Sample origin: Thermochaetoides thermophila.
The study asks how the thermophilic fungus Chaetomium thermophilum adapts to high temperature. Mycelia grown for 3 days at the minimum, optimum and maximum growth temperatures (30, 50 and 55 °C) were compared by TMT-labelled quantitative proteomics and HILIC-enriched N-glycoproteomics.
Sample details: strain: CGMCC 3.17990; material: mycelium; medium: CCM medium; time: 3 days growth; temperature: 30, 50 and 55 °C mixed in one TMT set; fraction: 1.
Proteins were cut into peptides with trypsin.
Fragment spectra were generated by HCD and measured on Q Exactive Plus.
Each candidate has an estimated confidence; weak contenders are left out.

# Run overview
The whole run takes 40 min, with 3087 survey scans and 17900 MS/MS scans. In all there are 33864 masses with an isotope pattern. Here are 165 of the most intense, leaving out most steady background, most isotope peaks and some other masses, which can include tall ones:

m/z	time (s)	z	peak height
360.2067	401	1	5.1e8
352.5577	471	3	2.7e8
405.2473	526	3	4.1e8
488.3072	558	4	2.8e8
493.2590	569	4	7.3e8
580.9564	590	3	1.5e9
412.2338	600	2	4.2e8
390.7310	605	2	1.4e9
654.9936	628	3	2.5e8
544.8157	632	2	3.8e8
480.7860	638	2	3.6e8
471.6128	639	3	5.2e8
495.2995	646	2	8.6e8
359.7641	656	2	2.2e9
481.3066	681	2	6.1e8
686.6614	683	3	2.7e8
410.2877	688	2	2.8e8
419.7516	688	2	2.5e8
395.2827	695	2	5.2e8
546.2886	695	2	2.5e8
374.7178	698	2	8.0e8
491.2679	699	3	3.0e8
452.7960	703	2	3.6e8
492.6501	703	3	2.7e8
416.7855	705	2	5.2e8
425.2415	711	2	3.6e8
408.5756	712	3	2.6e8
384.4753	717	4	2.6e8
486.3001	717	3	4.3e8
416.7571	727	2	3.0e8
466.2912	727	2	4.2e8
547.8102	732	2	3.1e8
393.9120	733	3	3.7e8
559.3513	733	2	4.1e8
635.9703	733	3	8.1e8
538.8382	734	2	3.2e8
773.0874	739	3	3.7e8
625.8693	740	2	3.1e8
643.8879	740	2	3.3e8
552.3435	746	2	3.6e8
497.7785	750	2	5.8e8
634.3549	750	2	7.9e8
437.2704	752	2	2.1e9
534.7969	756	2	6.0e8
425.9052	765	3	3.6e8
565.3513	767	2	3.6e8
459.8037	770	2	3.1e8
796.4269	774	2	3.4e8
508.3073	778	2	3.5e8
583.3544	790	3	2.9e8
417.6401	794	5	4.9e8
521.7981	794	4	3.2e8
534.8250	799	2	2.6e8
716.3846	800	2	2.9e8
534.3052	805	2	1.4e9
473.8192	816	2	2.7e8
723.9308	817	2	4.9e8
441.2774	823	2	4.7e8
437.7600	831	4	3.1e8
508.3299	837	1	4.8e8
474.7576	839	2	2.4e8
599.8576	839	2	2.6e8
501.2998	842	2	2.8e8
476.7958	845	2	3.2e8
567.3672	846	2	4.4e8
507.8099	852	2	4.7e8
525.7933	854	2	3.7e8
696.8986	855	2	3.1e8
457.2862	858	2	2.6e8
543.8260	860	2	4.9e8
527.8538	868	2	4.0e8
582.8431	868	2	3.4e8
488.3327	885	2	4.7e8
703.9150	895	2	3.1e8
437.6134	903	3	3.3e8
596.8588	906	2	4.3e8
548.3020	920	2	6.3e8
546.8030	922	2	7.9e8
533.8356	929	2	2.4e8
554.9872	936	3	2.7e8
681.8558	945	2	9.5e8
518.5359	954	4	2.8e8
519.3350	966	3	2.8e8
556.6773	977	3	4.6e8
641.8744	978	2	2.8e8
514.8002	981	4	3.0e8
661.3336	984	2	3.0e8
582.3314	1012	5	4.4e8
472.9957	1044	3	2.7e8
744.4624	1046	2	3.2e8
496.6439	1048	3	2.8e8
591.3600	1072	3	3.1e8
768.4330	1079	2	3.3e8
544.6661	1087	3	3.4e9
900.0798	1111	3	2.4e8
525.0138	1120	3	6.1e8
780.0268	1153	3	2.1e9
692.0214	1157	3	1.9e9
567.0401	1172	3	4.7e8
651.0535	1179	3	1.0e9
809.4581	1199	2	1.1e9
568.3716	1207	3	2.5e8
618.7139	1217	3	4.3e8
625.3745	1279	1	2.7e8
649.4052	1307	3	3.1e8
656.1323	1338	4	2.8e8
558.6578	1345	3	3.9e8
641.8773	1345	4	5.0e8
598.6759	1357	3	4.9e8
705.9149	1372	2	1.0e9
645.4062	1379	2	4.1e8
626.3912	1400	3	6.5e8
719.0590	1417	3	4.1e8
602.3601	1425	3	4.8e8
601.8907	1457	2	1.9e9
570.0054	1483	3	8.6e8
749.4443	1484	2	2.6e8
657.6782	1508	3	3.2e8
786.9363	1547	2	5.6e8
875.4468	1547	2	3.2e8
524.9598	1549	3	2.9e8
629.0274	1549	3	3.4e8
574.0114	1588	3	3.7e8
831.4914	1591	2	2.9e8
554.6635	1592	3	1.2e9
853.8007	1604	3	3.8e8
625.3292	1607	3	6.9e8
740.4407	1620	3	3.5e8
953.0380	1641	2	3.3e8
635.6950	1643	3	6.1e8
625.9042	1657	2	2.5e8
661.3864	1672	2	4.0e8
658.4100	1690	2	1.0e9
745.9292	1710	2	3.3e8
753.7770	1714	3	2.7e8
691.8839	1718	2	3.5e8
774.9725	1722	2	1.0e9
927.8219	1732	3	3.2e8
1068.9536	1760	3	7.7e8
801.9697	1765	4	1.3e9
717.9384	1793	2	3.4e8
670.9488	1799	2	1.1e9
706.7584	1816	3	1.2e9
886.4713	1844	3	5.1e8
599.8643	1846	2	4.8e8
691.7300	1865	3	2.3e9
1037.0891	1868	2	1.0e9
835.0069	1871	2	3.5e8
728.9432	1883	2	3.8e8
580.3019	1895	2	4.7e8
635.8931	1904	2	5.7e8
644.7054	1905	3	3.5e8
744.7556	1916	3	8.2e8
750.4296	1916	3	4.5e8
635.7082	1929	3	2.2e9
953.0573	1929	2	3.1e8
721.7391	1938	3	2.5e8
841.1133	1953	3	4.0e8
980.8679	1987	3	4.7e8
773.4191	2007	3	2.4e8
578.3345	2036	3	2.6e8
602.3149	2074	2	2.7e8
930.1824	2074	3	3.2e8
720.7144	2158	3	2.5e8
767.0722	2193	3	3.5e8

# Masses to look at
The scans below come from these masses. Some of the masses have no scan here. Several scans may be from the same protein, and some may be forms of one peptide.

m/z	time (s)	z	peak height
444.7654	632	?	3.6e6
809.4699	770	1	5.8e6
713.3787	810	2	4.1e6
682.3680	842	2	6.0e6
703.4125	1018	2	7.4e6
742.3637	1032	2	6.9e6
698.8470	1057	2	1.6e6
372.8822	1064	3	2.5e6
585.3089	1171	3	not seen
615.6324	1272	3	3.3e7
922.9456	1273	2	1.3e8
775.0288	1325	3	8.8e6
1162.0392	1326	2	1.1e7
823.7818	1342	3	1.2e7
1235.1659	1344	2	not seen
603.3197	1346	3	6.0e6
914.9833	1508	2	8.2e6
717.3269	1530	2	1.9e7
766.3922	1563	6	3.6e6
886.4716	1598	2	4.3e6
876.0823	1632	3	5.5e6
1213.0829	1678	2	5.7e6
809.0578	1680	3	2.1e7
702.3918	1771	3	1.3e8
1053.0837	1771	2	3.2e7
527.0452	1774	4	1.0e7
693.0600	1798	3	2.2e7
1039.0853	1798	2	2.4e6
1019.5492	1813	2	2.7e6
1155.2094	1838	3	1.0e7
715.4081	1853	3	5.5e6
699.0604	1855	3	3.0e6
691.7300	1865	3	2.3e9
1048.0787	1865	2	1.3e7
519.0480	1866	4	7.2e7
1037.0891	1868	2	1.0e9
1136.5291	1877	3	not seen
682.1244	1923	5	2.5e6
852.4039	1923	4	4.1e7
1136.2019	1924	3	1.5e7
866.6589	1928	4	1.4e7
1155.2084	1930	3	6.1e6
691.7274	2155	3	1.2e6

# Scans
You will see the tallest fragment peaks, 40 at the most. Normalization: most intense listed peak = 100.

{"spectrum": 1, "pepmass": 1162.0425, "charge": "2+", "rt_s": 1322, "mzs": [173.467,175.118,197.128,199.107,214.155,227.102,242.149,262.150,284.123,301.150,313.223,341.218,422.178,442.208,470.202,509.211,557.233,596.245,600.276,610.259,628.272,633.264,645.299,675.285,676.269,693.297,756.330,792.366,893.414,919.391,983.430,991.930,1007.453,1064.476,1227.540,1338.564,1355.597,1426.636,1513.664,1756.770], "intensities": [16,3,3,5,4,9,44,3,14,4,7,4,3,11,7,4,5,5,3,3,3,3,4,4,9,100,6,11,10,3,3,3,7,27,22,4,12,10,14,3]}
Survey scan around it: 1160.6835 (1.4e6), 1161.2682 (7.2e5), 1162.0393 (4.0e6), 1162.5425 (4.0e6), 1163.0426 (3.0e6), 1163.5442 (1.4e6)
Proposed sequence: AGIVPEGWSAQYGNTVPSSC[+57.0215]SR - firm, 99%
Peaks accounted for: y1 (175.12) | internal VP (197.13) | internal PE-28 (199.11) | a3 (214.16) | internal PE (227.10) | b3 (242.15) | y2 (262.15) | internal PEG (284.12) | a4 (313.22) | b4 (341.22) | y3 (422.18) | internal PEGW (470.20) | y4 (509.21) | internal PEGWS (557.23) | y5 (596.25) | internal PEGWSA (628.27) | y6-18 (675.29) | y6-17 (676.27) | y6 (693.30) | y7 (792.37) | y8 (893.41) | y18-17^2 (983.43) | y18^2 (991.93) | y9 (1007.45) | y10 (1064.48) | y11 (1227.54) | y12-17 (1338.56) | y12 (1355.60) | y13 (1426.64) | y14 (1513.66) | y16 (1756.77)

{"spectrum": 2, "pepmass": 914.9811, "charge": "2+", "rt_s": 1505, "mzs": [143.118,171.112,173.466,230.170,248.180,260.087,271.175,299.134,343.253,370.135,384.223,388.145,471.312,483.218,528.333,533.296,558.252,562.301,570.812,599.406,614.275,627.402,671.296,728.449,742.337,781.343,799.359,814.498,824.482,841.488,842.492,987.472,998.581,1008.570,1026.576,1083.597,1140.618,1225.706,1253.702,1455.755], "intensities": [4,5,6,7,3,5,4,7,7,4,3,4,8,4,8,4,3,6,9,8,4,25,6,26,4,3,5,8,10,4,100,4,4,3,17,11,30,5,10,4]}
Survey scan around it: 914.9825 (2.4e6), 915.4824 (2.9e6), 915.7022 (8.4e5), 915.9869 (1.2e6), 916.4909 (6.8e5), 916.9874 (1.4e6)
Proposed sequence: [+229.1629]-LQGVTNPSGGLSDGAGLG - firm, 99%
Peaks accounted for: y2-18 (171.11) | cleaved tag (230.17) | internal SDG (260.09) | internal NPS (299.13) | b1 (343.25) | b2 (471.31) | b3 (528.33) | y7-18 (558.25) | a4 (599.41) | b4 (627.40) | b5 (728.45) | a6 (814.50) | b6-18 (824.48) | b6 (842.49) | y12 (987.47) | a8 (998.58) | b8-18 (1008.57) | b8 (1026.58) | b9 (1083.60) | b10 (1140.62) | a11 (1225.71) | b11 (1253.70) | b13 (1455.76)

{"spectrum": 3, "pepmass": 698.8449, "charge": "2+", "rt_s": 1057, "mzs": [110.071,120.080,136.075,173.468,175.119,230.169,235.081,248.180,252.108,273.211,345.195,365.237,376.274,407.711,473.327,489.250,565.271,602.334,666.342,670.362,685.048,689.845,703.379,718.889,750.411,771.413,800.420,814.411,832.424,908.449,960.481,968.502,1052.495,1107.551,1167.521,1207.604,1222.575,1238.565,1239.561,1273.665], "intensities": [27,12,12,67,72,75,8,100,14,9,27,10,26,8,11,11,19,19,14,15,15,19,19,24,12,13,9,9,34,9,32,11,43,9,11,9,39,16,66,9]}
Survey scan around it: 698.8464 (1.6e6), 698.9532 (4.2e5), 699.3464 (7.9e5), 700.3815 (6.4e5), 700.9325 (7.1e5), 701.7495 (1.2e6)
Proposed sequence: [+229.1629]-DGSLTEQFDR - firm, 99%
Peaks accounted for: imm. F (120.08) | y1 (175.12) | cleaved tag (230.17) | b1 (345.20) | b3 (489.25) | y4 (565.27) | b4 (602.33) | p-18^2 (689.85) | b5 (703.38) | b6-18 (814.41) | b6 (832.42) | y7 (908.45) | b7 (960.48) | y9 (1052.50) | b8 (1107.55) | b9 (1222.58)

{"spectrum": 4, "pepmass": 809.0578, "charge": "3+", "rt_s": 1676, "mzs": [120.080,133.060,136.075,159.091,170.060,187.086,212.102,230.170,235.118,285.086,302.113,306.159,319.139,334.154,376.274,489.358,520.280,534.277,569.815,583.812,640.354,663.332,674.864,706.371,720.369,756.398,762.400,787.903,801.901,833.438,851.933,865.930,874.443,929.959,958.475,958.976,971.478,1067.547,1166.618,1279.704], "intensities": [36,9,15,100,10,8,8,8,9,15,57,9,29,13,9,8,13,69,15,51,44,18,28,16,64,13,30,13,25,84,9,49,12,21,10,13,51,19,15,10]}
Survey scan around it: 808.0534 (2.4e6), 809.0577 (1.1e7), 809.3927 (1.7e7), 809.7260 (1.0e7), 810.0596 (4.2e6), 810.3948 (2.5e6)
Proposed sequence: [+229.1629]-AC[+57.0215]TTVAPHVLC[+57.0215]YQQTFWN - firm, 99%
Peaks accounted for: imm. F (120.08) | y1 (133.06) | imm. Y (136.08) | imm. W (159.09) | cleaved tag (230.17) | internal PH (235.12) | y2-17 (302.11) | internal FW-28 (306.16) | y2 (319.14) | internal FW (334.15) | b8^2 (534.28) | b9^2 (583.81) | b10^2 (640.35) | b4 (663.33) | b11^2 (720.37) | b5 (762.40) | b12^2 (801.90) | b6 (833.44) | b13^2 (865.93) | b14^2 (929.96) | b15-18^2 (971.48) | b8 (1067.55) | b9 (1166.62) | b10 (1279.70)

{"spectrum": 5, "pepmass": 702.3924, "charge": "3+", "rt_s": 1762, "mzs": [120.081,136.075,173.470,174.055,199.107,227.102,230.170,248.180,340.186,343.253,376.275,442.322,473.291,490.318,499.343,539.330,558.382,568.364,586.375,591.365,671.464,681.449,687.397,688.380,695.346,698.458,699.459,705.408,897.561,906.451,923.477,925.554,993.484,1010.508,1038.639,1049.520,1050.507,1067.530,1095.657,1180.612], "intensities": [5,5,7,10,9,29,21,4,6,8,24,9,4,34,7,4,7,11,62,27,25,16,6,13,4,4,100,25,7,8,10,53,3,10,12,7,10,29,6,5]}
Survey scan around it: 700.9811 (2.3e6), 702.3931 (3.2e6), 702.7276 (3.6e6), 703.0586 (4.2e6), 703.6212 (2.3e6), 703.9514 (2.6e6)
Proposed sequence: [+229.1629]-LVGSIPELGSW[+31.9898]NTNK[+229.1629] - good, 90%
Peaks accounted for: internal PE-28 (199.11) | internal PE (227.10) | cleaved tag (230.17) | internal IPE (340.19) | b1 (343.25) | y1 (376.28) | b2 (442.32) | y2-17 (473.29) | y2 (490.32) | b3 (499.34) | a4 (558.38) | b4-18 (568.36) | b4 (586.38) | y3 (591.37) | a5 (671.46) | b5-18 (681.45) | y4-18 (687.40) | y4-17 (688.38) | y10-17^2 (695.35) | b5 (699.46) | y4 (705.41) | a7 (897.56) | y5-17 (906.45) | y5 (923.48) | b7 (925.55) | y6-17 (993.48) | y6 (1010.51) | b8 (1038.64) | y7-18 (1049.52) | y7-17 (1050.51) | y7 (1067.53) | b9 (1095.66) | y8 (1180.61)

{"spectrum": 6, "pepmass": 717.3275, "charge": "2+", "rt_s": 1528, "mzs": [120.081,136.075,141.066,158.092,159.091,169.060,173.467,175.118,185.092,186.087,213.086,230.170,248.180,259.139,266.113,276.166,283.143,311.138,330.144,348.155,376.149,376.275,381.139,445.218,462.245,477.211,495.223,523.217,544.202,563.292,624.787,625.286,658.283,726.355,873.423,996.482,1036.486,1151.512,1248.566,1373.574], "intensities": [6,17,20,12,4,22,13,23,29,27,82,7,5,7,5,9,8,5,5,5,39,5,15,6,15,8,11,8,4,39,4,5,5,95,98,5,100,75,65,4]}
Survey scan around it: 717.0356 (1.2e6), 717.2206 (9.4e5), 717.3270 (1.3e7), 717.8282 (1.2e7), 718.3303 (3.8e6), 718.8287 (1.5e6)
Proposed sequence: ANPDYFYTWTR - firm, 99%
Peaks accounted for: imm. F (120.08) | imm. Y (136.08) | a2 (158.09) | imm. W (159.09) | b2-17 (169.06) | y1 (175.12) | internal PD-28 (185.09) | b2 (186.09) | internal PD (213.09) | y2-17 (259.14) | b3-17 (266.11) | y2 (276.17) | b3 (283.14) | internal YF (311.14) | internal PDY (376.15) | b4-17 (381.14) | y3-17 (445.22) | y3 (462.25) | internal PDYF (523.22) | b5-17 (544.20) | y4 (563.29) | y9^2 (624.79) | y9^2 13C (625.29) | y5 (726.36) | y6 (873.42) | y7 (1036.49) | y8 (1151.51) | y9 (1248.57)

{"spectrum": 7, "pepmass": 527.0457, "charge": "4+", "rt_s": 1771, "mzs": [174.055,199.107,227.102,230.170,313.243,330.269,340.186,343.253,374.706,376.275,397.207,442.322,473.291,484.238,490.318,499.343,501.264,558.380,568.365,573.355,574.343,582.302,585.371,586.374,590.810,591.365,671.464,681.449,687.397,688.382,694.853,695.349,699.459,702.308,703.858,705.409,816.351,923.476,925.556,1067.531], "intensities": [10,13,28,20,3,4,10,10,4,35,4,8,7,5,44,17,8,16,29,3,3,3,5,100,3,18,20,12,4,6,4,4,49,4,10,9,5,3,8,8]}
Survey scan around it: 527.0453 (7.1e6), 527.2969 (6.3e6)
Same neutral mass as scan 5, in a different charge state and at about the same time. The peaks in common include scan 5's b5, b7, y1, y2, y3, y4, y5 and y7.
Proposed sequence: [+229.1629]-LVGSIPELGSW[+31.9898]NTNK[+229.1629] - good, 90%
Peaks accounted for: internal PE-28 (199.11) | internal PE (227.10) | cleaved tag (230.17) | internal IPE (340.19) | b1 (343.25) | y1 (376.28) | internal PELG (397.21) | b2 (442.32) | y2-17 (473.29) | internal PELGS (484.24) | y2 (490.32) | b3 (499.34) | a4 (558.38) | b4-18 (568.37) | y3-18 (573.36) | y3-17 (574.34) | y8-17^2 (582.30) | b4 (586.37) | y8^2 (590.81) | y3 (591.37) | a5 (671.46) | b5-18 (681.45) | y4-18 (687.40) | y4-17 (688.38) | y10-18^2 (694.85) | y10-17^2 (695.35) | b5 (699.46) | internal PELGSW[+31.9898] (702.31) | y10^2 (703.86) | y4 (705.41) | y5 (923.48) | b7 (925.56) | y7 (1067.53)

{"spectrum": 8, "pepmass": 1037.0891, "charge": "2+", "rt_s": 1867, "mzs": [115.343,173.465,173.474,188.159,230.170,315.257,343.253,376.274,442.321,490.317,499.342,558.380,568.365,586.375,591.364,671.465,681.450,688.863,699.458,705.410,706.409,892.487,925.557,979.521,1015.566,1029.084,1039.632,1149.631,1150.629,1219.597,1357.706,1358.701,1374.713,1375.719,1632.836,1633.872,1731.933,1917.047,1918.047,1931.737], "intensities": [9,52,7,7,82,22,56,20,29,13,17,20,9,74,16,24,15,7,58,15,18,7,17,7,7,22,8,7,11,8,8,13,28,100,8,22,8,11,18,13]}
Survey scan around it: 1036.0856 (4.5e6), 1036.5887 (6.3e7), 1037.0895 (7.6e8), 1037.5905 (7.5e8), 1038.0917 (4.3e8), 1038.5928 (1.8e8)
Relative to scan 7, the neutral mass is about 31.99 Da lighter. The peaks in common include that scan's b3, b4, b5, b7, y1, y2, y3 and y4.
Proposed sequence: [+229.1629]-LVGSIPELGSWNTNK[+229.1629] - firm, 99%
Peaks accounted for: cleaved tag (230.17) | a1 (315.26) | b1 (343.25) | y1 (376.27) | b2 (442.32) | y2 (490.32) | b3 (499.34) | a4 (558.38) | b4-18 (568.37) | b4 (586.38) | y3 (591.36) | a5 (671.47) | b5-18 (681.45) | b5 (699.46) | y4 (705.41) | b7 (925.56) | y10 (1374.71)

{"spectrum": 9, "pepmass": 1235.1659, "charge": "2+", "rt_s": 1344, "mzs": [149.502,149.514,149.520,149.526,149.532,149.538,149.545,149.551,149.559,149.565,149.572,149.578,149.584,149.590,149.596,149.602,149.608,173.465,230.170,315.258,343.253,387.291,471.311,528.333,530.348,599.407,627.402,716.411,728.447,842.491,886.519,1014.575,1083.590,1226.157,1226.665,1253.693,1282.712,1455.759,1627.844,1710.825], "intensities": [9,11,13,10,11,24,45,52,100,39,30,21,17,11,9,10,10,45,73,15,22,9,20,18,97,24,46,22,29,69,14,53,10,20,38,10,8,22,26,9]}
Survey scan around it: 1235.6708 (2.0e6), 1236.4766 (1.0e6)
Proposed sequence: not identified

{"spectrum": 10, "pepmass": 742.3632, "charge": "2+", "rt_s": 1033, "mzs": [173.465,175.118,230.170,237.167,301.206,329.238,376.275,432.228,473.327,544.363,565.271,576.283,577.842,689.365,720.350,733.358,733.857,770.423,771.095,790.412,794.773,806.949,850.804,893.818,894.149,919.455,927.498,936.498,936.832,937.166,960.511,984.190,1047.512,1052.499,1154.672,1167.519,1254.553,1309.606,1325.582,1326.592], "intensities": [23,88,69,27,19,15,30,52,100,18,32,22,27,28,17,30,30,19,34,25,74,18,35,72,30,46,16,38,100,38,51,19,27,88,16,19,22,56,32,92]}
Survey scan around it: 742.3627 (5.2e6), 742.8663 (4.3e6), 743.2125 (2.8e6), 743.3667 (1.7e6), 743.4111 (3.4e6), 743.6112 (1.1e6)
Against scan 3, this peptide measures about 87.04 Da heavier. Recurring here: scan 3's y1, y4 and y9. Shifted by that mass: that scan's b1 to 432.23 (b2 here), b3 to 576.28 (b4 here), b4 to 689.37 (b5 here), b5 to 790.41 (b6 here), b6 to 919.46 (b7 here).
Proposed sequence: [+229.1629]-SDGSLTEQFDR - firm, 99%
Peaks accounted for: y1 (175.12) | cleaved tag (230.17) | b2 (432.23) | y4 (565.27) | b4 (576.28) | b5 (689.37) | p-18^2 (733.36) | p-17^2 (733.86) | b6 (790.41) | b7 (919.46) | b8 (1047.51) | y9 (1052.50) | y10 (1167.52) | b10 (1309.61)

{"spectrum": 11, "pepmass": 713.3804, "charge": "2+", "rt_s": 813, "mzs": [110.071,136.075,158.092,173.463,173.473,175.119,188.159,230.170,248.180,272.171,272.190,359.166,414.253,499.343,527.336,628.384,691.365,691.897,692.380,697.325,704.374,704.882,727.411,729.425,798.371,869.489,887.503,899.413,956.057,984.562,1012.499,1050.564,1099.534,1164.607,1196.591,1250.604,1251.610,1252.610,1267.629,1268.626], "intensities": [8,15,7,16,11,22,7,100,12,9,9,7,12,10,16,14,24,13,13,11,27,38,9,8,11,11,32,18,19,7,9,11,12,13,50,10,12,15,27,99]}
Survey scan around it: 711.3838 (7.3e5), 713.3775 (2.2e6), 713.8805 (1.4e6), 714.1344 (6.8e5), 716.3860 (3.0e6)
Proposed sequence: [+229.1629]-PSITTGTYNSR - firm, 99%
Peaks accounted for: imm. Y (136.08) | y1-17 (158.09) | y1 (175.12) | cleaved tag (230.17) | y3-17 (359.17) | b2 (414.25) | a3 (499.34) | b3 (527.34) | b4 (628.38) | y6 (697.33) | p-18^2 (704.37) | p-18^2 13C (704.88) | b5 (729.43) | y7 (798.37) | b7-18 (869.49) | b7 (887.50) | y8 (899.41) | y9 (1012.50) | b8 (1050.56) | y10 (1099.53) | b9 (1164.61)

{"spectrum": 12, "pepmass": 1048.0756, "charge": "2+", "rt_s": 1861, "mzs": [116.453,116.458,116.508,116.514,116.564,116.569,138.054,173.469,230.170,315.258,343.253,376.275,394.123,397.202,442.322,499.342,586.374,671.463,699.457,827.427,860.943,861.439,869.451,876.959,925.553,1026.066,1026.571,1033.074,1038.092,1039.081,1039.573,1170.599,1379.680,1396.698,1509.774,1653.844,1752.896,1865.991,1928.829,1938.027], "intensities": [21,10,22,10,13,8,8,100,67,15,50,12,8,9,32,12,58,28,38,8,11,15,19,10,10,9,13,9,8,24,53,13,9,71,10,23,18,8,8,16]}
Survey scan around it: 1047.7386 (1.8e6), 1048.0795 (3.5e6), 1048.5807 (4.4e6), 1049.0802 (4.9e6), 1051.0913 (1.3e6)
Proposed sequence: no peptide assigned

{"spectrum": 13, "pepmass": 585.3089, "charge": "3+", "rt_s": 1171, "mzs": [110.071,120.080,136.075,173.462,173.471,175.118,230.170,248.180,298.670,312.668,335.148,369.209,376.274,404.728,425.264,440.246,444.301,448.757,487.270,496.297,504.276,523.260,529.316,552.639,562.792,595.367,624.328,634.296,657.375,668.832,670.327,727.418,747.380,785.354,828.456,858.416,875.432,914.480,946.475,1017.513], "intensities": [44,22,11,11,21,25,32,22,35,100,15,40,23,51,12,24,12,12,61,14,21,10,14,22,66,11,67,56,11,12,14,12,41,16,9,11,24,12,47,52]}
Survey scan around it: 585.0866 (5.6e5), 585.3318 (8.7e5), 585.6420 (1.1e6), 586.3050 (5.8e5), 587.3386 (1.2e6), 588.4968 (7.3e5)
Proposed sequence: [+229.1629]-EGAHLAAQLGLEC[+57.0215]R - firm, 99%
Peaks accounted for: imm. H (110.07) | y1 (175.12) | cleaved tag (230.17) | b4^2 (312.67) | y2 (335.15) | b5^2 (369.21) | b6^2 (404.73) | b7^2 (440.25) | b3 (487.27) | b8^2 (504.28) | b4 (624.33) | y5 (634.30) | y6 (747.38) | y7-17 (858.42) | y7 (875.43) | y8 (946.48) | y9 (1017.51)

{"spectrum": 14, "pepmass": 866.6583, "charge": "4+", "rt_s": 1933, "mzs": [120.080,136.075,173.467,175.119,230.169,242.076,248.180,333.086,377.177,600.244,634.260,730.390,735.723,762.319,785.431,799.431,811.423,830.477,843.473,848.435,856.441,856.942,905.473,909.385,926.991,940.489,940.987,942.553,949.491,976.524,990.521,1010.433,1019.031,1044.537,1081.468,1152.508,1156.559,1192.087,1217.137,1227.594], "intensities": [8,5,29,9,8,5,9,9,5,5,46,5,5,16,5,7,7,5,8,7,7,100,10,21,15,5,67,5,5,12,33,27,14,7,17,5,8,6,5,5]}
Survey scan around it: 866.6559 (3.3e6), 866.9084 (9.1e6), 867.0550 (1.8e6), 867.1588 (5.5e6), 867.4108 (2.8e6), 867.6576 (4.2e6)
Proposed sequence: [+229.1629]-DANSILVSIH[+57.0215]NFDPAVGC[+57.0215]DAATFQPC[+57.0215]SDR - fair, 65%
Peaks accounted for: imm. F (120.08) | y1 (175.12) | cleaved tag (230.17) | internal GC[+57.0215]D (333.09) | y3 (377.18) | internal PAVGC[+57.0215]D (600.24) | y5 (634.26) | b5 (730.39) | y6 (762.32) | b12^2 (799.43) | b6 (843.47) | b13-17^2 (848.44) | b13^2 (856.94) | b14^2 (905.47) | y7 (909.39) | b15^2 (940.99) | b16^2 (990.52) | y8 (1010.43) | b17^2 (1019.03) | y9 (1081.47) | y10 (1152.51) | b19^2 (1156.56) | b20^2 (1192.09) | b21^2 (1227.59)

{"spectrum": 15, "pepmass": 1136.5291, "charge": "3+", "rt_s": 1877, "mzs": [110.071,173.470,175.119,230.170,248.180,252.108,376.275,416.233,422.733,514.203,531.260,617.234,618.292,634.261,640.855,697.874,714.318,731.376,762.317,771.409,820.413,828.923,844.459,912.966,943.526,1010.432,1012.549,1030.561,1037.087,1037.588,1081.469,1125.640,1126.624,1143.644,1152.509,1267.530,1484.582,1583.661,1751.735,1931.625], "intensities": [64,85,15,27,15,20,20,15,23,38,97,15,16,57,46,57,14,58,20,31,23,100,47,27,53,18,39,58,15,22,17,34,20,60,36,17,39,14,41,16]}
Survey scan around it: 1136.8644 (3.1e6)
Proposed sequence: [+229.1629]-DAN[+0.9840]SILVSIHNFDPAVGC[+57.0215]DAATFQPC[+57.0215]SDR - firm, 99%
Peaks accounted for: imm. H (110.07) | y1 (175.12) | cleaved tag (230.17) | internal HN (252.11) | b2 (416.23) | internal HNFD (514.20) | b3 (531.26) | y5-17 (617.23) | b4 (618.29) | y5 (634.26) | b10^2 (640.86) | b11^2 (697.87) | b5 (731.38) | y6 (762.32) | b12^2 (771.41) | b13-17^2 (820.41) | b13^2 (828.92) | b6 (844.46) | b15^2 (912.97) | b7 (943.53) | y8 (1010.43) | b8-18 (1012.55) | b8 (1030.56) | y9 (1081.47) | b9-18 (1125.64) | b9-17 (1126.62) | b9 (1143.64) | y10 (1152.51) | y11 (1267.53) | y13 (1484.58) | y14 (1583.66) | y16 (1751.74)

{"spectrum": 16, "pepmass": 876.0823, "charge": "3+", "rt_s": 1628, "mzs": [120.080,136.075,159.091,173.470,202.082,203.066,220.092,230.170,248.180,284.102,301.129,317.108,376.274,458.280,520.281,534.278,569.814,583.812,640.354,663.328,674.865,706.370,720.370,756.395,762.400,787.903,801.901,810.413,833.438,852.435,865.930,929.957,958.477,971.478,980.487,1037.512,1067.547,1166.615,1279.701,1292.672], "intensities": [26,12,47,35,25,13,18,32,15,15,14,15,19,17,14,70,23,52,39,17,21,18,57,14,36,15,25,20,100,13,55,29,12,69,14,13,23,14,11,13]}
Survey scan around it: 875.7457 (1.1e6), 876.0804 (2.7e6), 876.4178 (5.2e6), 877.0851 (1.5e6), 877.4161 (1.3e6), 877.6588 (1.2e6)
Against scan 4, this peptide measures about 201.07 Da heavier. Recurring here: scan 4's b9, b9^2, b10, b10^2, b11^2, b12^2, b13^2 and b14^2.
Proposed sequence: [+229.1629]-AC[+57.0215]TTVAPHVLC[+57.0215]YQQTFWNSN - firm, 99%
Peaks accounted for: imm. F (120.08) | imm. Y (136.08) | imm. W (159.09) | y2-18 (202.08) | y2-17 (203.07) | y2 (220.09) | cleaved tag (230.17) | internal WN (301.13) | y3-17 (317.11) | b8^2 (534.28) | b9^2 (583.81) | b10^2 (640.35) | b4 (663.33) | b11^2 (720.37) | b5 (762.40) | b12^2 (801.90) | b6 (833.44) | b13^2 (865.93) | b14^2 (929.96) | b15-18^2 (971.48) | b15^2 (980.49) | b8 (1067.55) | b9 (1166.62) | b10 (1279.70)

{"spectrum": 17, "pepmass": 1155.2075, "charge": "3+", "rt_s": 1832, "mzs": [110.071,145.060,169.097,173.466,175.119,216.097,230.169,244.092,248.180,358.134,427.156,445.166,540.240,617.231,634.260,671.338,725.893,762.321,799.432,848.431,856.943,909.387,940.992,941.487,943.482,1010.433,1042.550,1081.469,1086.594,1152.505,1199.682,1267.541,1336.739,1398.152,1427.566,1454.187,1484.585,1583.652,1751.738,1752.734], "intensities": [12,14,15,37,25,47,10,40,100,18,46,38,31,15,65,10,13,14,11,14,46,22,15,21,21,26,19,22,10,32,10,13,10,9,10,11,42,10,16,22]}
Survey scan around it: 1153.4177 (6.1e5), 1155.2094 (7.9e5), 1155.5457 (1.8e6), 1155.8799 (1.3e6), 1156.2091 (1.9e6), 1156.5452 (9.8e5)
Against scan 15, the neutral mass is about 56.04 Da heavier. The peaks in common include scan 15's y6, y8, y9, y10, y11, y13, y14 and y16. Moved by the same mass, divided by the ion's charge: that scan's b8 to 1086.59, b9 to 1199.68, b11^2 to 725.89, b12^2 to 799.43, b13^2 to 856.94.
Proposed sequence: [+229.1629]-D[+57.0215]ANSILVSIHNFDPAVGC[+57.0215]DAATFQPC[+57.0215]SDR - fair, 65%
Peaks accounted for: imm. H (110.07) | internal PA (169.10) | y1 (175.12) | cleaved tag (230.17) | y5-17 (617.23) | y5 (634.26) | b11^2 (725.89) | y6 (762.32) | b12^2 (799.43) | b13-17^2 (848.43) | b13^2 (856.94) | y7 (909.39) | b15^2 (940.99) | b15^2 13C (941.49) | y8 (1010.43) | y9 (1081.47) | b8 (1086.59) | y10 (1152.51) | b9 (1199.68) | y11 (1267.54) | b10 (1336.74) | y12 (1427.57) | y13 (1484.59) | y14 (1583.65) | y16 (1751.74) | y16 13C (1752.73)

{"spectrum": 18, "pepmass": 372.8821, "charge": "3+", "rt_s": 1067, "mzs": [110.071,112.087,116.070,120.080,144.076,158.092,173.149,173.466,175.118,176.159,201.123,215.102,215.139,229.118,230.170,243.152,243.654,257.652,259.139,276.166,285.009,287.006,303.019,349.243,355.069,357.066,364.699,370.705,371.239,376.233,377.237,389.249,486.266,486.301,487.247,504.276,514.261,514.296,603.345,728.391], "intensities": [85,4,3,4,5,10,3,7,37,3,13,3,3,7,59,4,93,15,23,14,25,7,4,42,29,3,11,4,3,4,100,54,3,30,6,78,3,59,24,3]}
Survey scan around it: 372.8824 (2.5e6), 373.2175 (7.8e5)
Proposed sequence: [+229.1629]-FHVDLTR - firm, 99%
Peaks accounted for: imm. H (110.07) | imm. R-17 (112.09) | imm. F (120.08) | y1-17 (158.09) | y1 (175.12) | internal DL-28 (201.12) | internal VD (215.10) | internal LT (215.14) | internal DL (229.12) | cleaved tag (230.17) | b2^2 (257.65) | y2-17 (259.14) | y2 (276.17) | a1 (349.24) | b4^2 (364.70) | y6^2 (370.71) | y3-18 (371.24) | b1 (377.24) | y3 (389.25) | y4-18 (486.27) | a2 (486.30) | y4-17 (487.25) | y4 (504.28) | b2 (514.30) | y5 (603.35) | b4 (728.39)

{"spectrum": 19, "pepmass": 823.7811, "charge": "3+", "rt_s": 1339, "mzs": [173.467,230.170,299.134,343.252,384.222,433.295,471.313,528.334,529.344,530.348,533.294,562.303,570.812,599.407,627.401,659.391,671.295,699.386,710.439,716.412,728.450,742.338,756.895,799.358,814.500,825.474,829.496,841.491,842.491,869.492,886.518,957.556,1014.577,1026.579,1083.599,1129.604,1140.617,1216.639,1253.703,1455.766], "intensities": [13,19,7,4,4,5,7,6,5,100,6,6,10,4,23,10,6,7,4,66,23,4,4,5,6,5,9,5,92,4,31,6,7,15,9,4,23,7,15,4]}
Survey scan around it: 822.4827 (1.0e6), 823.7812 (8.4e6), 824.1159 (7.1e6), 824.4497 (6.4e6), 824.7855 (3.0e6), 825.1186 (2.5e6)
Proposed sequence: no confident match

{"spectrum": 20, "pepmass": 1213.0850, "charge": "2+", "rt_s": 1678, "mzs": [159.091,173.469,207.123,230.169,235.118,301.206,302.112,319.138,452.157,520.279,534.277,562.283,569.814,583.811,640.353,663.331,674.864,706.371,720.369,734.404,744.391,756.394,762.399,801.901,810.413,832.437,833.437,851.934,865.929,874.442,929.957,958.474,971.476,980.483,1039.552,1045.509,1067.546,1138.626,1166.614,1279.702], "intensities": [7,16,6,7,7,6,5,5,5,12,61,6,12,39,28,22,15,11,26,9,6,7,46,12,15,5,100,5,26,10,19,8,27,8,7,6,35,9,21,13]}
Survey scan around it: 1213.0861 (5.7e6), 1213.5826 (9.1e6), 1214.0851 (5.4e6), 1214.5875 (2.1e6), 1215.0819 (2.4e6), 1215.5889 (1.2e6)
Same neutral mass as scan 4, at another charge and at about the same time. The peaks in common include that scan's b9^2, b10, b10^2, b11^2, b12^2, b13^2, b14^2 and y2.
Proposed sequence: [+229.1629]-AC[+57.0215]TTVAPHVLC[+57.0215]YQQTFWN - firm, 99%
Peaks accounted for: imm. W (159.09) | internal PH-28 (207.12) | cleaved tag (230.17) | internal PH (235.12) | b1 (301.21) | y2-17 (302.11) | y2 (319.14) | internal C[+57.0215]YQ (452.16) | b3 (562.28) | b9^2 (583.81) | b10^2 (640.35) | b4 (663.33) | b11^2 (720.37) | a5 (734.40) | b5-18 (744.39) | b5 (762.40) | b12^2 (801.90) | b6 (833.44) | b13^2 (865.93) | b14^2 (929.96) | b15-18^2 (971.48) | b15^2 (980.48) | a8 (1039.55) | b16-17^2 (1045.51) | b8 (1067.55) | a9 (1138.63) | b9 (1166.61) | b10 (1279.70)

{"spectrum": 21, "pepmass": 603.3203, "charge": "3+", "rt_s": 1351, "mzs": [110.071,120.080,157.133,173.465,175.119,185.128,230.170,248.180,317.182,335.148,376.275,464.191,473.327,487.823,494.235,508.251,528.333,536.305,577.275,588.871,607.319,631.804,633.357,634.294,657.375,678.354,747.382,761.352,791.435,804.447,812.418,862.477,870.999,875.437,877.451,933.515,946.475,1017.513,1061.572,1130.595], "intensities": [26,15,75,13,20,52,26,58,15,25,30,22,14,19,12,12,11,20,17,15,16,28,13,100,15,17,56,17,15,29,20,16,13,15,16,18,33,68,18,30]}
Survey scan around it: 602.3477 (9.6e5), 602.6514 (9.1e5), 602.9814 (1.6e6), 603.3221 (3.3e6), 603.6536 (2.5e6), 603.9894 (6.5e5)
Compared with scan 13, the neutral mass is about 54.03 Da heavier. Shared peaks include scan 13's y1, y2, y5, y6, y7, y8 and y9. Shifted by that mass: scan 13's b4 to 678.35 (b7 here).
Proposed sequence: ALVEGAHLAAQLGLEC[+57.0215]R - firm, 98%
Peaks accounted for: imm. H (110.07) | a2 (157.13) | y1 (175.12) | b2 (185.13) | y2 (335.15) | y3 (464.19) | y4 (577.28) | y5 (634.29) | b7 (678.35) | y6 (747.38) | b8 (791.44) | y15^2 (812.42) | b9 (862.48) | y7 (875.44) | b10 (933.52) | y8 (946.48) | y9 (1017.51) | b11 (1061.57) | y10 (1130.60)

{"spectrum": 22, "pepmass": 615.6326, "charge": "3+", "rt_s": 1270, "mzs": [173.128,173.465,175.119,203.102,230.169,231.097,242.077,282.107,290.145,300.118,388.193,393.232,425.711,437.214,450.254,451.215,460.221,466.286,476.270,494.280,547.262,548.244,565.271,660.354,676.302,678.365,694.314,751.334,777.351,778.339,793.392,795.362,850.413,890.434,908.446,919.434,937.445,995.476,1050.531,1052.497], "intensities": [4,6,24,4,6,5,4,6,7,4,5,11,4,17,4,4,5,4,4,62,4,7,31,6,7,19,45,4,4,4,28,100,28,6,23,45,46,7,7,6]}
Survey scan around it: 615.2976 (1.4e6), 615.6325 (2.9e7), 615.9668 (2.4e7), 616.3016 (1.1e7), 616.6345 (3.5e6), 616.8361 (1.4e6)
Compared with scan 10, this peptide measures about 361.16 Da heavier. Recurring here: that scan's y1, y4 and y9. Moved by the same mass: scan 10's b2 to 793.39 (b5 here), b4 to 937.45 (b7 here), b5 to 1050.53 (b8 here).
Proposed sequence: [+229.1629]-YTPSDGSLTEQFDR - firm, 99%
Peaks accounted for: y1 (175.12) | internal TE-28 (203.10) | cleaved tag (230.17) | internal TE (231.10) | internal PSD-18 (282.11) | y2 (290.15) | internal PSD (300.12) | b1 (393.23) | y3 (437.21) | a2 (466.29) | b2-18 (476.27) | b2 (494.28) | y4-18 (547.26) | y4-17 (548.24) | y4 (565.27) | b4-18 (660.35) | y12^2 (676.30) | b4 (678.37) | y5 (694.31) | y6-18 (777.35) | y6-17 (778.34) | b5 (793.39) | y6 (795.36) | b6 (850.41) | y7-18 (890.43) | y7 (908.45) | b7-18 (919.43) | b7 (937.45) | y8 (995.48) | b8 (1050.53) | y9 (1052.50)

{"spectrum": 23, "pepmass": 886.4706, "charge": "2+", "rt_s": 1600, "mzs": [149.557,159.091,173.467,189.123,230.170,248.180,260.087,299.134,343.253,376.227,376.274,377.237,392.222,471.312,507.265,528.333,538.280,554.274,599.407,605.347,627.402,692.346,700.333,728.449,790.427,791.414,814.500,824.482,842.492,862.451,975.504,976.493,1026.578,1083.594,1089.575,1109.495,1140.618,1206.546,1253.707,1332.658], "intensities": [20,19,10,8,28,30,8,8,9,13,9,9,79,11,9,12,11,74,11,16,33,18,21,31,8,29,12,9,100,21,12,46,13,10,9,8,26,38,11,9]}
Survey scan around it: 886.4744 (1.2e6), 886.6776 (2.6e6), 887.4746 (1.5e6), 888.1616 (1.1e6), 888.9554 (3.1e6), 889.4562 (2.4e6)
Against scan 2, this peptide measures about 57.02 Da lighter. The peaks in common include scan 2's b3, b4, b5, b6, b8, b9, b10 and b11.
Proposed sequence: [+229.1629]-LQGVTNPSGGLSDGAGL - firm, 99%
Peaks accounted for: y2 (189.12) | cleaved tag (230.17) | internal SDG (260.09) | internal NPS (299.13) | b1 (343.25) | b2 (471.31) | b3 (528.33) | a4 (599.41) | b4 (627.40) | b5 (728.45) | a6 (814.50) | b6-18 (824.48) | b6 (842.49) | b8 (1026.58) | b9 (1083.59) | b10 (1140.62) | b11 (1253.71)

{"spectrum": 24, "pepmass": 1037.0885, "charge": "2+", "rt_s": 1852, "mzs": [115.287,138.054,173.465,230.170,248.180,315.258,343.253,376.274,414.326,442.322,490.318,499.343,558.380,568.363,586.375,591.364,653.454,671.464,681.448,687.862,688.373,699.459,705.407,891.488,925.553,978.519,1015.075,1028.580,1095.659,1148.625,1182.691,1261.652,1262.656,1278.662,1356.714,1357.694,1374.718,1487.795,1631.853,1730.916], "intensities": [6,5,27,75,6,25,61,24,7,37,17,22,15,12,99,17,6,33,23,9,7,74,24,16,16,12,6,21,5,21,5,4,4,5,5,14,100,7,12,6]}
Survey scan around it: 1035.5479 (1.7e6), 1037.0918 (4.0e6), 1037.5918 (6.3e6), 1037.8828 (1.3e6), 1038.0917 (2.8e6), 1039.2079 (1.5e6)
The same precursor as scan 8 and at about the same time. Shared peaks include scan 8's b4, b5, b7, y1, y2, y3, y4 and y10.
Proposed sequence: [+229.1629]-LVGSIPELGSWNTNK[+229.1629] - firm, 99%
Peaks accounted for: cleaved tag (230.17) | a1 (315.26) | b1 (343.25) | y1 (376.27) | a2 (414.33) | b2 (442.32) | y2 (490.32) | b3 (499.34) | a4 (558.38) | b4-18 (568.36) | b4 (586.38) | y3 (591.36) | a5 (671.46) | b5-18 (681.45) | y10^2 (687.86) | b5 (699.46) | y4 (705.41) | y5 (891.49) | b7 (925.55) | y6 (978.52) | p-17^2 (1028.58) | b9 (1095.66) | y8 (1148.63) | b10 (1182.69) | y10-18 (1356.71) | y10-17 (1357.69) | y10 (1374.72) | y11 (1487.80) | y13 (1631.85) | y14 (1730.92)

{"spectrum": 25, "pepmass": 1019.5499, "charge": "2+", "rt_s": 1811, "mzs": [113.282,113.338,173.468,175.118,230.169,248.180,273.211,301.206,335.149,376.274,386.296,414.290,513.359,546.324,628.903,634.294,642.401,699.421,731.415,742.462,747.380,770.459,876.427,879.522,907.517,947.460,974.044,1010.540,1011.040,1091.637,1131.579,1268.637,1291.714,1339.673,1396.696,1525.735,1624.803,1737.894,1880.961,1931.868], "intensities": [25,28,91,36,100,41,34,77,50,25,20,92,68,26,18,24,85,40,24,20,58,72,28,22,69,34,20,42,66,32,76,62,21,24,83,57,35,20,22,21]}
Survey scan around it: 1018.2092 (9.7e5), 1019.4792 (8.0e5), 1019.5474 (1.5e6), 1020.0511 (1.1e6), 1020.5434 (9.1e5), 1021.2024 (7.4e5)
Against scan 21, the neutral mass is about 230.15 Da heavier. The peaks in common include that scan's y1, y2, y5 and y6. Shifted by that mass: scan 21's b11 to 1291.71.
Proposed sequence: [+229.1629]-ALVEGAHLAAQ[+0.9840]LGLEC[+57.0215]R - firm, 99%
Peaks accounted for: y1 (175.12) | cleaved tag (230.17) | a1 (273.21) | b1 (301.21) | y2 (335.15) | a2 (386.30) | b2 (414.29) | b3 (513.36) | b9^2 (546.32) | y5 (634.29) | b4 (642.40) | b5 (699.42) | b13^2 (731.42) | a6 (742.46) | y6 (747.38) | b6 (770.46) | y7 (876.43) | a7 (879.52) | b7 (907.52) | y8 (947.46) | p-18^2 (1010.54) | p-17^2 (1011.04) | b9 (1091.64) | y10 (1131.58) | y11 (1268.64) | b11 (1291.71) | y12 (1339.67) | y13 (1396.70) | y14 (1525.74) | y15 (1624.80) | y16 (1737.89)

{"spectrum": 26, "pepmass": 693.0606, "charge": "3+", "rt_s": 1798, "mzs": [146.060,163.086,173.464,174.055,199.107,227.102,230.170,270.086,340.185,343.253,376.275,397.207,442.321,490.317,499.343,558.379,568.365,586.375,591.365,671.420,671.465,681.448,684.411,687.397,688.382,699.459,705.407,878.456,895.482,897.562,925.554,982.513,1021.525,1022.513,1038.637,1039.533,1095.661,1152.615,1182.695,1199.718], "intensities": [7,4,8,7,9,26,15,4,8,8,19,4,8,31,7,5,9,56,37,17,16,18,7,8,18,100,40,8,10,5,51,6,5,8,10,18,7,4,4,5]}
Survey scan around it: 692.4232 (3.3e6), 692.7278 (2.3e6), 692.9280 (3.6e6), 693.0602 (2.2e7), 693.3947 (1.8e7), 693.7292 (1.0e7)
Against scan 8, this peptide measures about 4.00 Da heavier. Shared peaks include that scan's b3, b4, b5, b7, y1, y2, y3 and y4.
Proposed sequence: [+229.1629]-LVGSIPELGSW[+3.9949]NTNK[+229.1629] - good, 90%
Peaks accounted for: internal PE-28 (199.11) | internal PE (227.10) | cleaved tag (230.17) | internal IPE (340.19) | b1 (343.25) | y1 (376.28) | internal PELG (397.21) | b2 (442.32) | y2 (490.32) | b3 (499.34) | a4 (558.38) | b4-18 (568.37) | b4 (586.38) | y3 (591.37) | a5 (671.47) | b5-18 (681.45) | y4-18 (687.40) | y4-17 (688.38) | b5 (699.46) | y4 (705.41) | y5-17 (878.46) | y5 (895.48) | a7 (897.56) | b7 (925.55) | y6 (982.51) | y7-18 (1021.53) | y7-17 (1022.51) | b8 (1038.64) | y7 (1039.53) | b9 (1095.66) | y8 (1152.62) | b10 (1182.70)

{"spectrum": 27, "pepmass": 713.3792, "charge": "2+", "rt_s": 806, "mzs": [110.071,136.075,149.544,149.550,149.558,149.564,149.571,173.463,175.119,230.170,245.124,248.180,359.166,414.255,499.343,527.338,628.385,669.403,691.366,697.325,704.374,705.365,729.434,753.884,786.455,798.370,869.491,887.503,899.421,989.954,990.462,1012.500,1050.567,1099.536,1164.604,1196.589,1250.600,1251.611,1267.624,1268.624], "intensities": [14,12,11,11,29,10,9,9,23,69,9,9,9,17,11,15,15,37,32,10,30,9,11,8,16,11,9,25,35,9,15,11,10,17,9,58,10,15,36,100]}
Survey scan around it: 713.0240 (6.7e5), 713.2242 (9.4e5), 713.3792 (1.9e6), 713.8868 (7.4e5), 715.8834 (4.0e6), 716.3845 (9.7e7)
Same precursor as scan 11 and at about the same time. Shared peaks include that scan's b8, b9, y1, y6, y7, y8, y9 and y10.
Proposed sequence: [+229.1629]-PSITTGTYNSR - firm, 99%
Peaks accounted for: imm. Y (136.08) | y1 (175.12) | cleaved tag (230.17) | y2-17 (245.12) | y3-17 (359.17) | b2 (414.26) | a3 (499.34) | b3 (527.34) | b4 (628.39) | y6 (697.33) | p-18^2 (704.37) | b5 (729.43) | b6 (786.46) | y7 (798.37) | b7-18 (869.49) | b7 (887.50) | y8 (899.42) | y9 (1012.50) | b8 (1050.57) | y10 (1099.54) | b9 (1164.60)

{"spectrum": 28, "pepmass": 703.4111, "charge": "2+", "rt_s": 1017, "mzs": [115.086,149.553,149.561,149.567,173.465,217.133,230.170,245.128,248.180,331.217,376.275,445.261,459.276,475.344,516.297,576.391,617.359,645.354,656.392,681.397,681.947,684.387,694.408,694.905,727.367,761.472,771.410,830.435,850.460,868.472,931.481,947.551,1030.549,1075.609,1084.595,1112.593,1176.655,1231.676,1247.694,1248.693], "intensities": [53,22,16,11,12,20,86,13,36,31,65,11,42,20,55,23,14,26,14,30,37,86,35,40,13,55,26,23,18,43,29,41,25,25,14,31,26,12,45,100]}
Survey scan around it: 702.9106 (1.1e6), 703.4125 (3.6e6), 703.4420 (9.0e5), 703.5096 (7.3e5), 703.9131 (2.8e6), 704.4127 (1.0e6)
Proposed sequence: [+229.1629]-TQWGQTVK[+229.1629] - firm, 99%
Peaks accounted for: cleaved tag (230.17) | b1 (331.22) | y1 (376.28) | b2 (459.28) | y2 (475.34) | y3 (576.39) | a3 (617.36) | b3 (645.35) | p-18^2 (694.41) | p-17^2 (694.91) | y5 (761.47) | b5 (830.44) | b6 (931.48) | y6 (947.55) | b7 (1030.55) | y7 (1075.61)

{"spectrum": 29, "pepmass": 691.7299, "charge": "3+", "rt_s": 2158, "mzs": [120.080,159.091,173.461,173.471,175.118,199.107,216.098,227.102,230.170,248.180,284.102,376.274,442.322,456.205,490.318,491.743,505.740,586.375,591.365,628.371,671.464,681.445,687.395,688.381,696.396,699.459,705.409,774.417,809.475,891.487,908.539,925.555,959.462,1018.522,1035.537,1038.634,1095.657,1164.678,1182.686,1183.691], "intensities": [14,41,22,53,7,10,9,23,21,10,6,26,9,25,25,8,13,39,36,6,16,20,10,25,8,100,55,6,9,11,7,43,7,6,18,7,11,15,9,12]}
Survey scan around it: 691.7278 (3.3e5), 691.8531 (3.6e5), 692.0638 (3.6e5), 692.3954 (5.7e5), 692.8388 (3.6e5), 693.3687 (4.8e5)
The same neutral mass as scan 8, in a different charge state, but 5 min later. The peaks in common include scan 8's b2, b4, b5, b7, y1, y2, y3 and y4.
Proposed sequence: [+229.1629]-LVGSIPELGSWNTNK[+229.1629] - firm, 99%
Peaks accounted for: imm. W (159.09) | internal PE-28 (199.11) | internal NT (216.10) | internal PE (227.10) | cleaved tag (230.17) | y1 (376.27) | b2 (442.32) | y2 (490.32) | b4 (586.38) | y3 (591.37) | a5 (671.46) | b5-18 (681.45) | y4-18 (687.40) | y4-17 (688.38) | b5 (699.46) | y4 (705.41) | y5 (891.49) | b7 (925.56) | y7-17 (1018.52) | y7 (1035.54) | b8 (1038.63) | b9 (1095.66) | b10-18 (1164.68) | b10 (1182.69) | b10 13C (1183.69)

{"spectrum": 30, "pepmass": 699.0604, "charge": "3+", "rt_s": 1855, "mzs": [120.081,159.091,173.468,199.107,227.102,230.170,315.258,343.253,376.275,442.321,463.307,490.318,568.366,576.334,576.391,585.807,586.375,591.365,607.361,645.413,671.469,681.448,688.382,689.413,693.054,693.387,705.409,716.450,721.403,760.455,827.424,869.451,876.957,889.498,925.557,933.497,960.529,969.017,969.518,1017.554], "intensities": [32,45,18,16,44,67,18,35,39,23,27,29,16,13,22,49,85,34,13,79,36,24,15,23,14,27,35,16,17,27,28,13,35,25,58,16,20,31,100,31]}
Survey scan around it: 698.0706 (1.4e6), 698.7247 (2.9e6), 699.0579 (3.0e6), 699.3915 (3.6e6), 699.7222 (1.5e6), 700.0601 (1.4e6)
Proposed sequence: unidentified

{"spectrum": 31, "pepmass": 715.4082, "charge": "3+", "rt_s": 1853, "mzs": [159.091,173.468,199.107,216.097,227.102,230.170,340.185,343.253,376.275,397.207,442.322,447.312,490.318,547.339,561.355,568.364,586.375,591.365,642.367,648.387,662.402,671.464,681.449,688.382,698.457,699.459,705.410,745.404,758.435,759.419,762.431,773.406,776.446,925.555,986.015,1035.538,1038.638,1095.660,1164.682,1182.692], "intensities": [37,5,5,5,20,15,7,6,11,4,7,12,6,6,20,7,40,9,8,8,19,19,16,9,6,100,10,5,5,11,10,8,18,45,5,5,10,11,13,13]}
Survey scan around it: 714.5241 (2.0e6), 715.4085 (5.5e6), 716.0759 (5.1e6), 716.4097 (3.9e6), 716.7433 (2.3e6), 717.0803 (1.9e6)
Compared with scan 29, this peptide measures about 71.03 Da heavier. Shared peaks include that scan's b2, b4, b5, b7, b8, b9 and b10. Moved by the same mass: scan 29's y1 to 447.31 (y2 here), y2 to 561.36 (y3 here), y3 to 662.40 (y4 here), y4 to 776.45 (y5 here).
Proposed sequence: [+229.1629]-LVGSIPELGSWNTNK[+229.1629]A - firm, 99%
Peaks accounted for: imm. W (159.09) | internal PE-28 (199.11) | internal NT (216.10) | internal PE (227.10) | cleaved tag (230.17) | internal IPE (340.19) | b1 (343.25) | internal PELG (397.21) | b2 (442.32) | y2 (447.31) | y3 (561.36) | b4-18 (568.36) | b4 (586.38) | y4 (662.40) | a5 (671.46) | b5-18 (681.45) | b5 (699.46) | y5-18 (758.44) | y5-17 (759.42) | y5 (776.45) | b7 (925.56) | b8 (1038.64) | b9 (1095.66) | b10-18 (1164.68) | b10 (1182.69)

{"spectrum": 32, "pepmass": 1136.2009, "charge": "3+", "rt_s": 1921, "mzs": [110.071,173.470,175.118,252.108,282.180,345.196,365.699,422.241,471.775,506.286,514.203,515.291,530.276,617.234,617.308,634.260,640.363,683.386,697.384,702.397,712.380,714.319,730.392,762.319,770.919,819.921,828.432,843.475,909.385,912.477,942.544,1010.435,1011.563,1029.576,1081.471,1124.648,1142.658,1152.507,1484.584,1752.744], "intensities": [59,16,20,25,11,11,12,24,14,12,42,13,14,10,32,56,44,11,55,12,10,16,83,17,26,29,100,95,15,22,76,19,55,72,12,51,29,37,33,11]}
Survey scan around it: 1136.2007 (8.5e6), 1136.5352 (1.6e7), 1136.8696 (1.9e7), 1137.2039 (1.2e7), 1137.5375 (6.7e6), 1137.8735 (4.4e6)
Relative to scan 15, this peptide measures about 0.98 Da lighter. Shared peaks include that scan's y1, y5, y6, y8, y9, y10 and y13. Moved by the same mass: scan 15's b3 to 530.28, b4 to 617.31, b5 to 730.39, b6 to 843.48, b7 to 942.54.
Proposed sequence: [+229.1629]-DANSILVSIHNFDPAVGC[+57.0215]DAATFQPC[+57.0215]SDR - firm, 99%
Peaks accounted for: imm. H (110.07) | y1 (175.12) | internal HN (252.11) | b1 (345.20) | internal HNFD (514.20) | b3 (530.28) | y5-17 (617.23) | b4 (617.31) | y5 (634.26) | b10^2 (640.36) | b11^2 (697.38) | a5 (702.40) | b5-18 (712.38) | b5 (730.39) | y6 (762.32) | b12^2 (770.92) | b13-17^2 (819.92) | b13^2 (828.43) | b6 (843.48) | y7 (909.39) | b15^2 (912.48) | b7 (942.54) | y8 (1010.44) | b8-18 (1011.56) | b8 (1029.58) | y9 (1081.47) | b9-18 (1124.65) | b9 (1142.66) | y10 (1152.51) | y13 (1484.58)

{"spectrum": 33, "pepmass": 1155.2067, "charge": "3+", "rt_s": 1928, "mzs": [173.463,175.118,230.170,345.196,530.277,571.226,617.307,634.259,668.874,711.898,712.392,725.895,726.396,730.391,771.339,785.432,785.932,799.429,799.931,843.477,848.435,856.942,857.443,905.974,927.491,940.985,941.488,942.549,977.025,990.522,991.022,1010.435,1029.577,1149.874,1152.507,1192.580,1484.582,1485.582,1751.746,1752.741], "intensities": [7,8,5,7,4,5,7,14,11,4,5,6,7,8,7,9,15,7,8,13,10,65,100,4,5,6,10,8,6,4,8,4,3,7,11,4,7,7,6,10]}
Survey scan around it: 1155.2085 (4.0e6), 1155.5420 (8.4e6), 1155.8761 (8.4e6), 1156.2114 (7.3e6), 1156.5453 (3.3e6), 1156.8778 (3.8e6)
Relative to scan 32, the neutral mass is about 57.02 Da heavier. Shared peaks include scan 32's b6, b7, b8, y1, y5, y8, y10 and y13. Moved by the same mass, divided by the ion's charge: that scan's b10^2 to 668.87, b11^2 to 725.90, b12^2 to 799.43, b13^2 to 856.94, b15^2 to 940.99.
Proposed sequence: [+229.1629]-DANSILVSIH[+57.0215]NFDPAVGC[+57.0215]DAATFQPC[+57.0215]SDR - fair, 75%
Peaks accounted for: y1 (175.12) | cleaved tag (230.17) | b1 (345.20) | b3 (530.28) | internal H[+57.0215]NFD (571.23) | b4 (617.31) | y5 (634.26) | b10^2 (668.87) | b11^2 (725.90) | b11^2 13C (726.40) | b5 (730.39) | b12^2 (799.43) | b12^2 13C (799.93) | b6 (843.48) | b13-17^2 (848.44) | b13^2 (856.94) | b13^2 13C (857.44) | b15^2 (940.99) | b15^2 13C (941.49) | b7 (942.55) | b16^2 (990.52) | b16^2 13C (991.02) | y8 (1010.44) | b8 (1029.58) | y10 (1152.51) | y13 (1484.58) | y13 13C (1485.58) | y16 (1751.75) | y16 13C (1752.74)

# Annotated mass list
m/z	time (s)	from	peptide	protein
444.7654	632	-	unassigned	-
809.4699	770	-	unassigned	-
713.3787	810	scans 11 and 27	[+229.1629]-PSITTGTYNSR	Glucoamylase (G0RZA2)
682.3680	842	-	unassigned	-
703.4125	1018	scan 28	[+229.1629]-TQWGQTVK[+229.1629]	Glucoamylase (G0RZA2)
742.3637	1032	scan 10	[+229.1629]-SDGSLTEQFDR	Glucoamylase (G0RZA2)
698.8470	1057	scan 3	[+229.1629]-DGSLTEQFDR	Glucoamylase (G0RZA2)
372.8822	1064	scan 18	[+229.1629]-FHVDLTR	Glucoamylase (G0RZA2)
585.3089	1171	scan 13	[+229.1629]-EGAHLAAQLGLEC[+57.0215]R	Glucoamylase (G0RZA2)
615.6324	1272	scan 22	[+229.1629]-YTPSDGSLTEQFDR	Glucoamylase (G0RZA2)
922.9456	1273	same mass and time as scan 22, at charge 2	[+229.1629]-YTPSDGSLTEQFDR	Glucoamylase (G0RZA2)
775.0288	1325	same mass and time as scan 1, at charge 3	AGIVPEGWSAQYGNTVPSSC[+57.0215]SR	Glucoamylase (G0RZA2)
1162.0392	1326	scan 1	AGIVPEGWSAQYGNTVPSSC[+57.0215]SR	Glucoamylase (G0RZA2)
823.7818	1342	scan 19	unassigned	-
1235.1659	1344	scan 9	unassigned	-
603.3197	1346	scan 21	ALVEGAHLAAQLGLEC[+57.0215]R	Glucoamylase (G0RZA2)
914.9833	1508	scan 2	[+229.1629]-LQGVTNPSGGLSDGAGLG	Glucoamylase (G0RZA2)
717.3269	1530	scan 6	ANPDYFYTWTR	Glucoamylase (G0RZA2)
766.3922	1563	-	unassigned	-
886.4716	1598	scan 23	[+229.1629]-LQGVTNPSGGLSDGAGL	Glucoamylase (G0RZA2)
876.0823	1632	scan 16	[+229.1629]-AC[+57.0215]TTVAPHVLC[+57.0215]YQQTFWNSN	Glucoamylase (G0RZA2)
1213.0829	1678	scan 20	[+229.1629]-AC[+57.0215]TTVAPHVLC[+57.0215]YQQTFWN	Glucoamylase (G0RZA2)
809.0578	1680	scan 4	[+229.1629]-AC[+57.0215]TTVAPHVLC[+57.0215]YQQTFWN	Glucoamylase (G0RZA2)
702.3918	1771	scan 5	[+229.1629]-LVGSIPELGSW[+31.9898]NTNK[+229.1629]	Glucoamylase (G0RZA2)
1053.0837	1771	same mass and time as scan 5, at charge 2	[+229.1629]-LVGSIPELGSW[+31.9898]NTNK[+229.1629]	Glucoamylase (G0RZA2)
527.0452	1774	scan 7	[+229.1629]-LVGSIPELGSW[+31.9898]NTNK[+229.1629]	Glucoamylase (G0RZA2)
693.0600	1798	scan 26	[+229.1629]-LVGSIPELGSW[+3.9949]NTNK[+229.1629]	Glucoamylase (G0RZA2)
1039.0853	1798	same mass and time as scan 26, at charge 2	[+229.1629]-LVGSIPELGSW[+3.9949]NTNK[+229.1629]	Glucoamylase (G0RZA2)
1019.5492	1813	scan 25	[+229.1629]-ALVEGAHLAAQ[+0.9840]LGLEC[+57.0215]R	Glucoamylase (G0RZA2)
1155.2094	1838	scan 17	[+229.1629]-D[+57.0215]ANSILVSIHNFDPAVGC[+57.0215]DAATFQPC[+57.0215]SDR (uncertain)	Glucoamylase (G0RZA2), if the peptide is right
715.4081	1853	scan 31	[+229.1629]-LVGSIPELGSWNTNK[+229.1629]A	Glucoamylase (G0RZA2)
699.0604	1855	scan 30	unassigned	-
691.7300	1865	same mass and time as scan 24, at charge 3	[+229.1629]-LVGSIPELGSWNTNK[+229.1629]	Glucoamylase (G0RZA2)
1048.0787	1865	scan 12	unassigned	-
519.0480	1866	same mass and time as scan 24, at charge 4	[+229.1629]-LVGSIPELGSWNTNK[+229.1629]	Glucoamylase (G0RZA2)
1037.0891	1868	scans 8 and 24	[+229.1629]-LVGSIPELGSWNTNK[+229.1629]	Glucoamylase (G0RZA2)
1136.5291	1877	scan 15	[+229.1629]-DAN[+0.9840]SILVSIHNFDPAVGC[+57.0215]DAATFQPC[+57.0215]SDR	Glucoamylase (G0RZA2)
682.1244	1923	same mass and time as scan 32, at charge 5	[+229.1629]-DANSILVSIHNFDPAVGC[+57.0215]DAATFQPC[+57.0215]SDR	Glucoamylase (G0RZA2)
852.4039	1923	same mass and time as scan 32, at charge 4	[+229.1629]-DANSILVSIHNFDPAVGC[+57.0215]DAATFQPC[+57.0215]SDR	Glucoamylase (G0RZA2)
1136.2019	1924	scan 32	[+229.1629]-DANSILVSIHNFDPAVGC[+57.0215]DAATFQPC[+57.0215]SDR	Glucoamylase (G0RZA2)
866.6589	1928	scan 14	[+229.1629]-DANSILVSIH[+57.0215]NFDPAVGC[+57.0215]DAATFQPC[+57.0215]SDR (uncertain)	Glucoamylase (G0RZA2), if the peptide is right
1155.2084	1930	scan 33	[+229.1629]-DANSILVSIH[+57.0215]NFDPAVGC[+57.0215]DAATFQPC[+57.0215]SDR (uncertain)	Glucoamylase (G0RZA2), if the peptide is right
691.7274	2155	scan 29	[+229.1629]-LVGSIPELGSWNTNK[+229.1629]	Glucoamylase (G0RZA2)

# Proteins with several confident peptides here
- Scans 1, 2, 3, 4, 5, 6, 7, 8, 10, 11, 13, 15, 16, 18, 20, 21, 22, 23, 24, 25, 26, 27, 28, 29, 31 and 32: 17 peptides of Glucoamylase (CTHT_0002240, G0RZA2, Chaetomium thermophilum). These scans cover residues 110-120, 155-172, 176-182, 262-298, 316-344, 427-437, 462-475, 501-522 and 575-598 of its 667 residues. Scans 14, 17 and 33 may belong here too.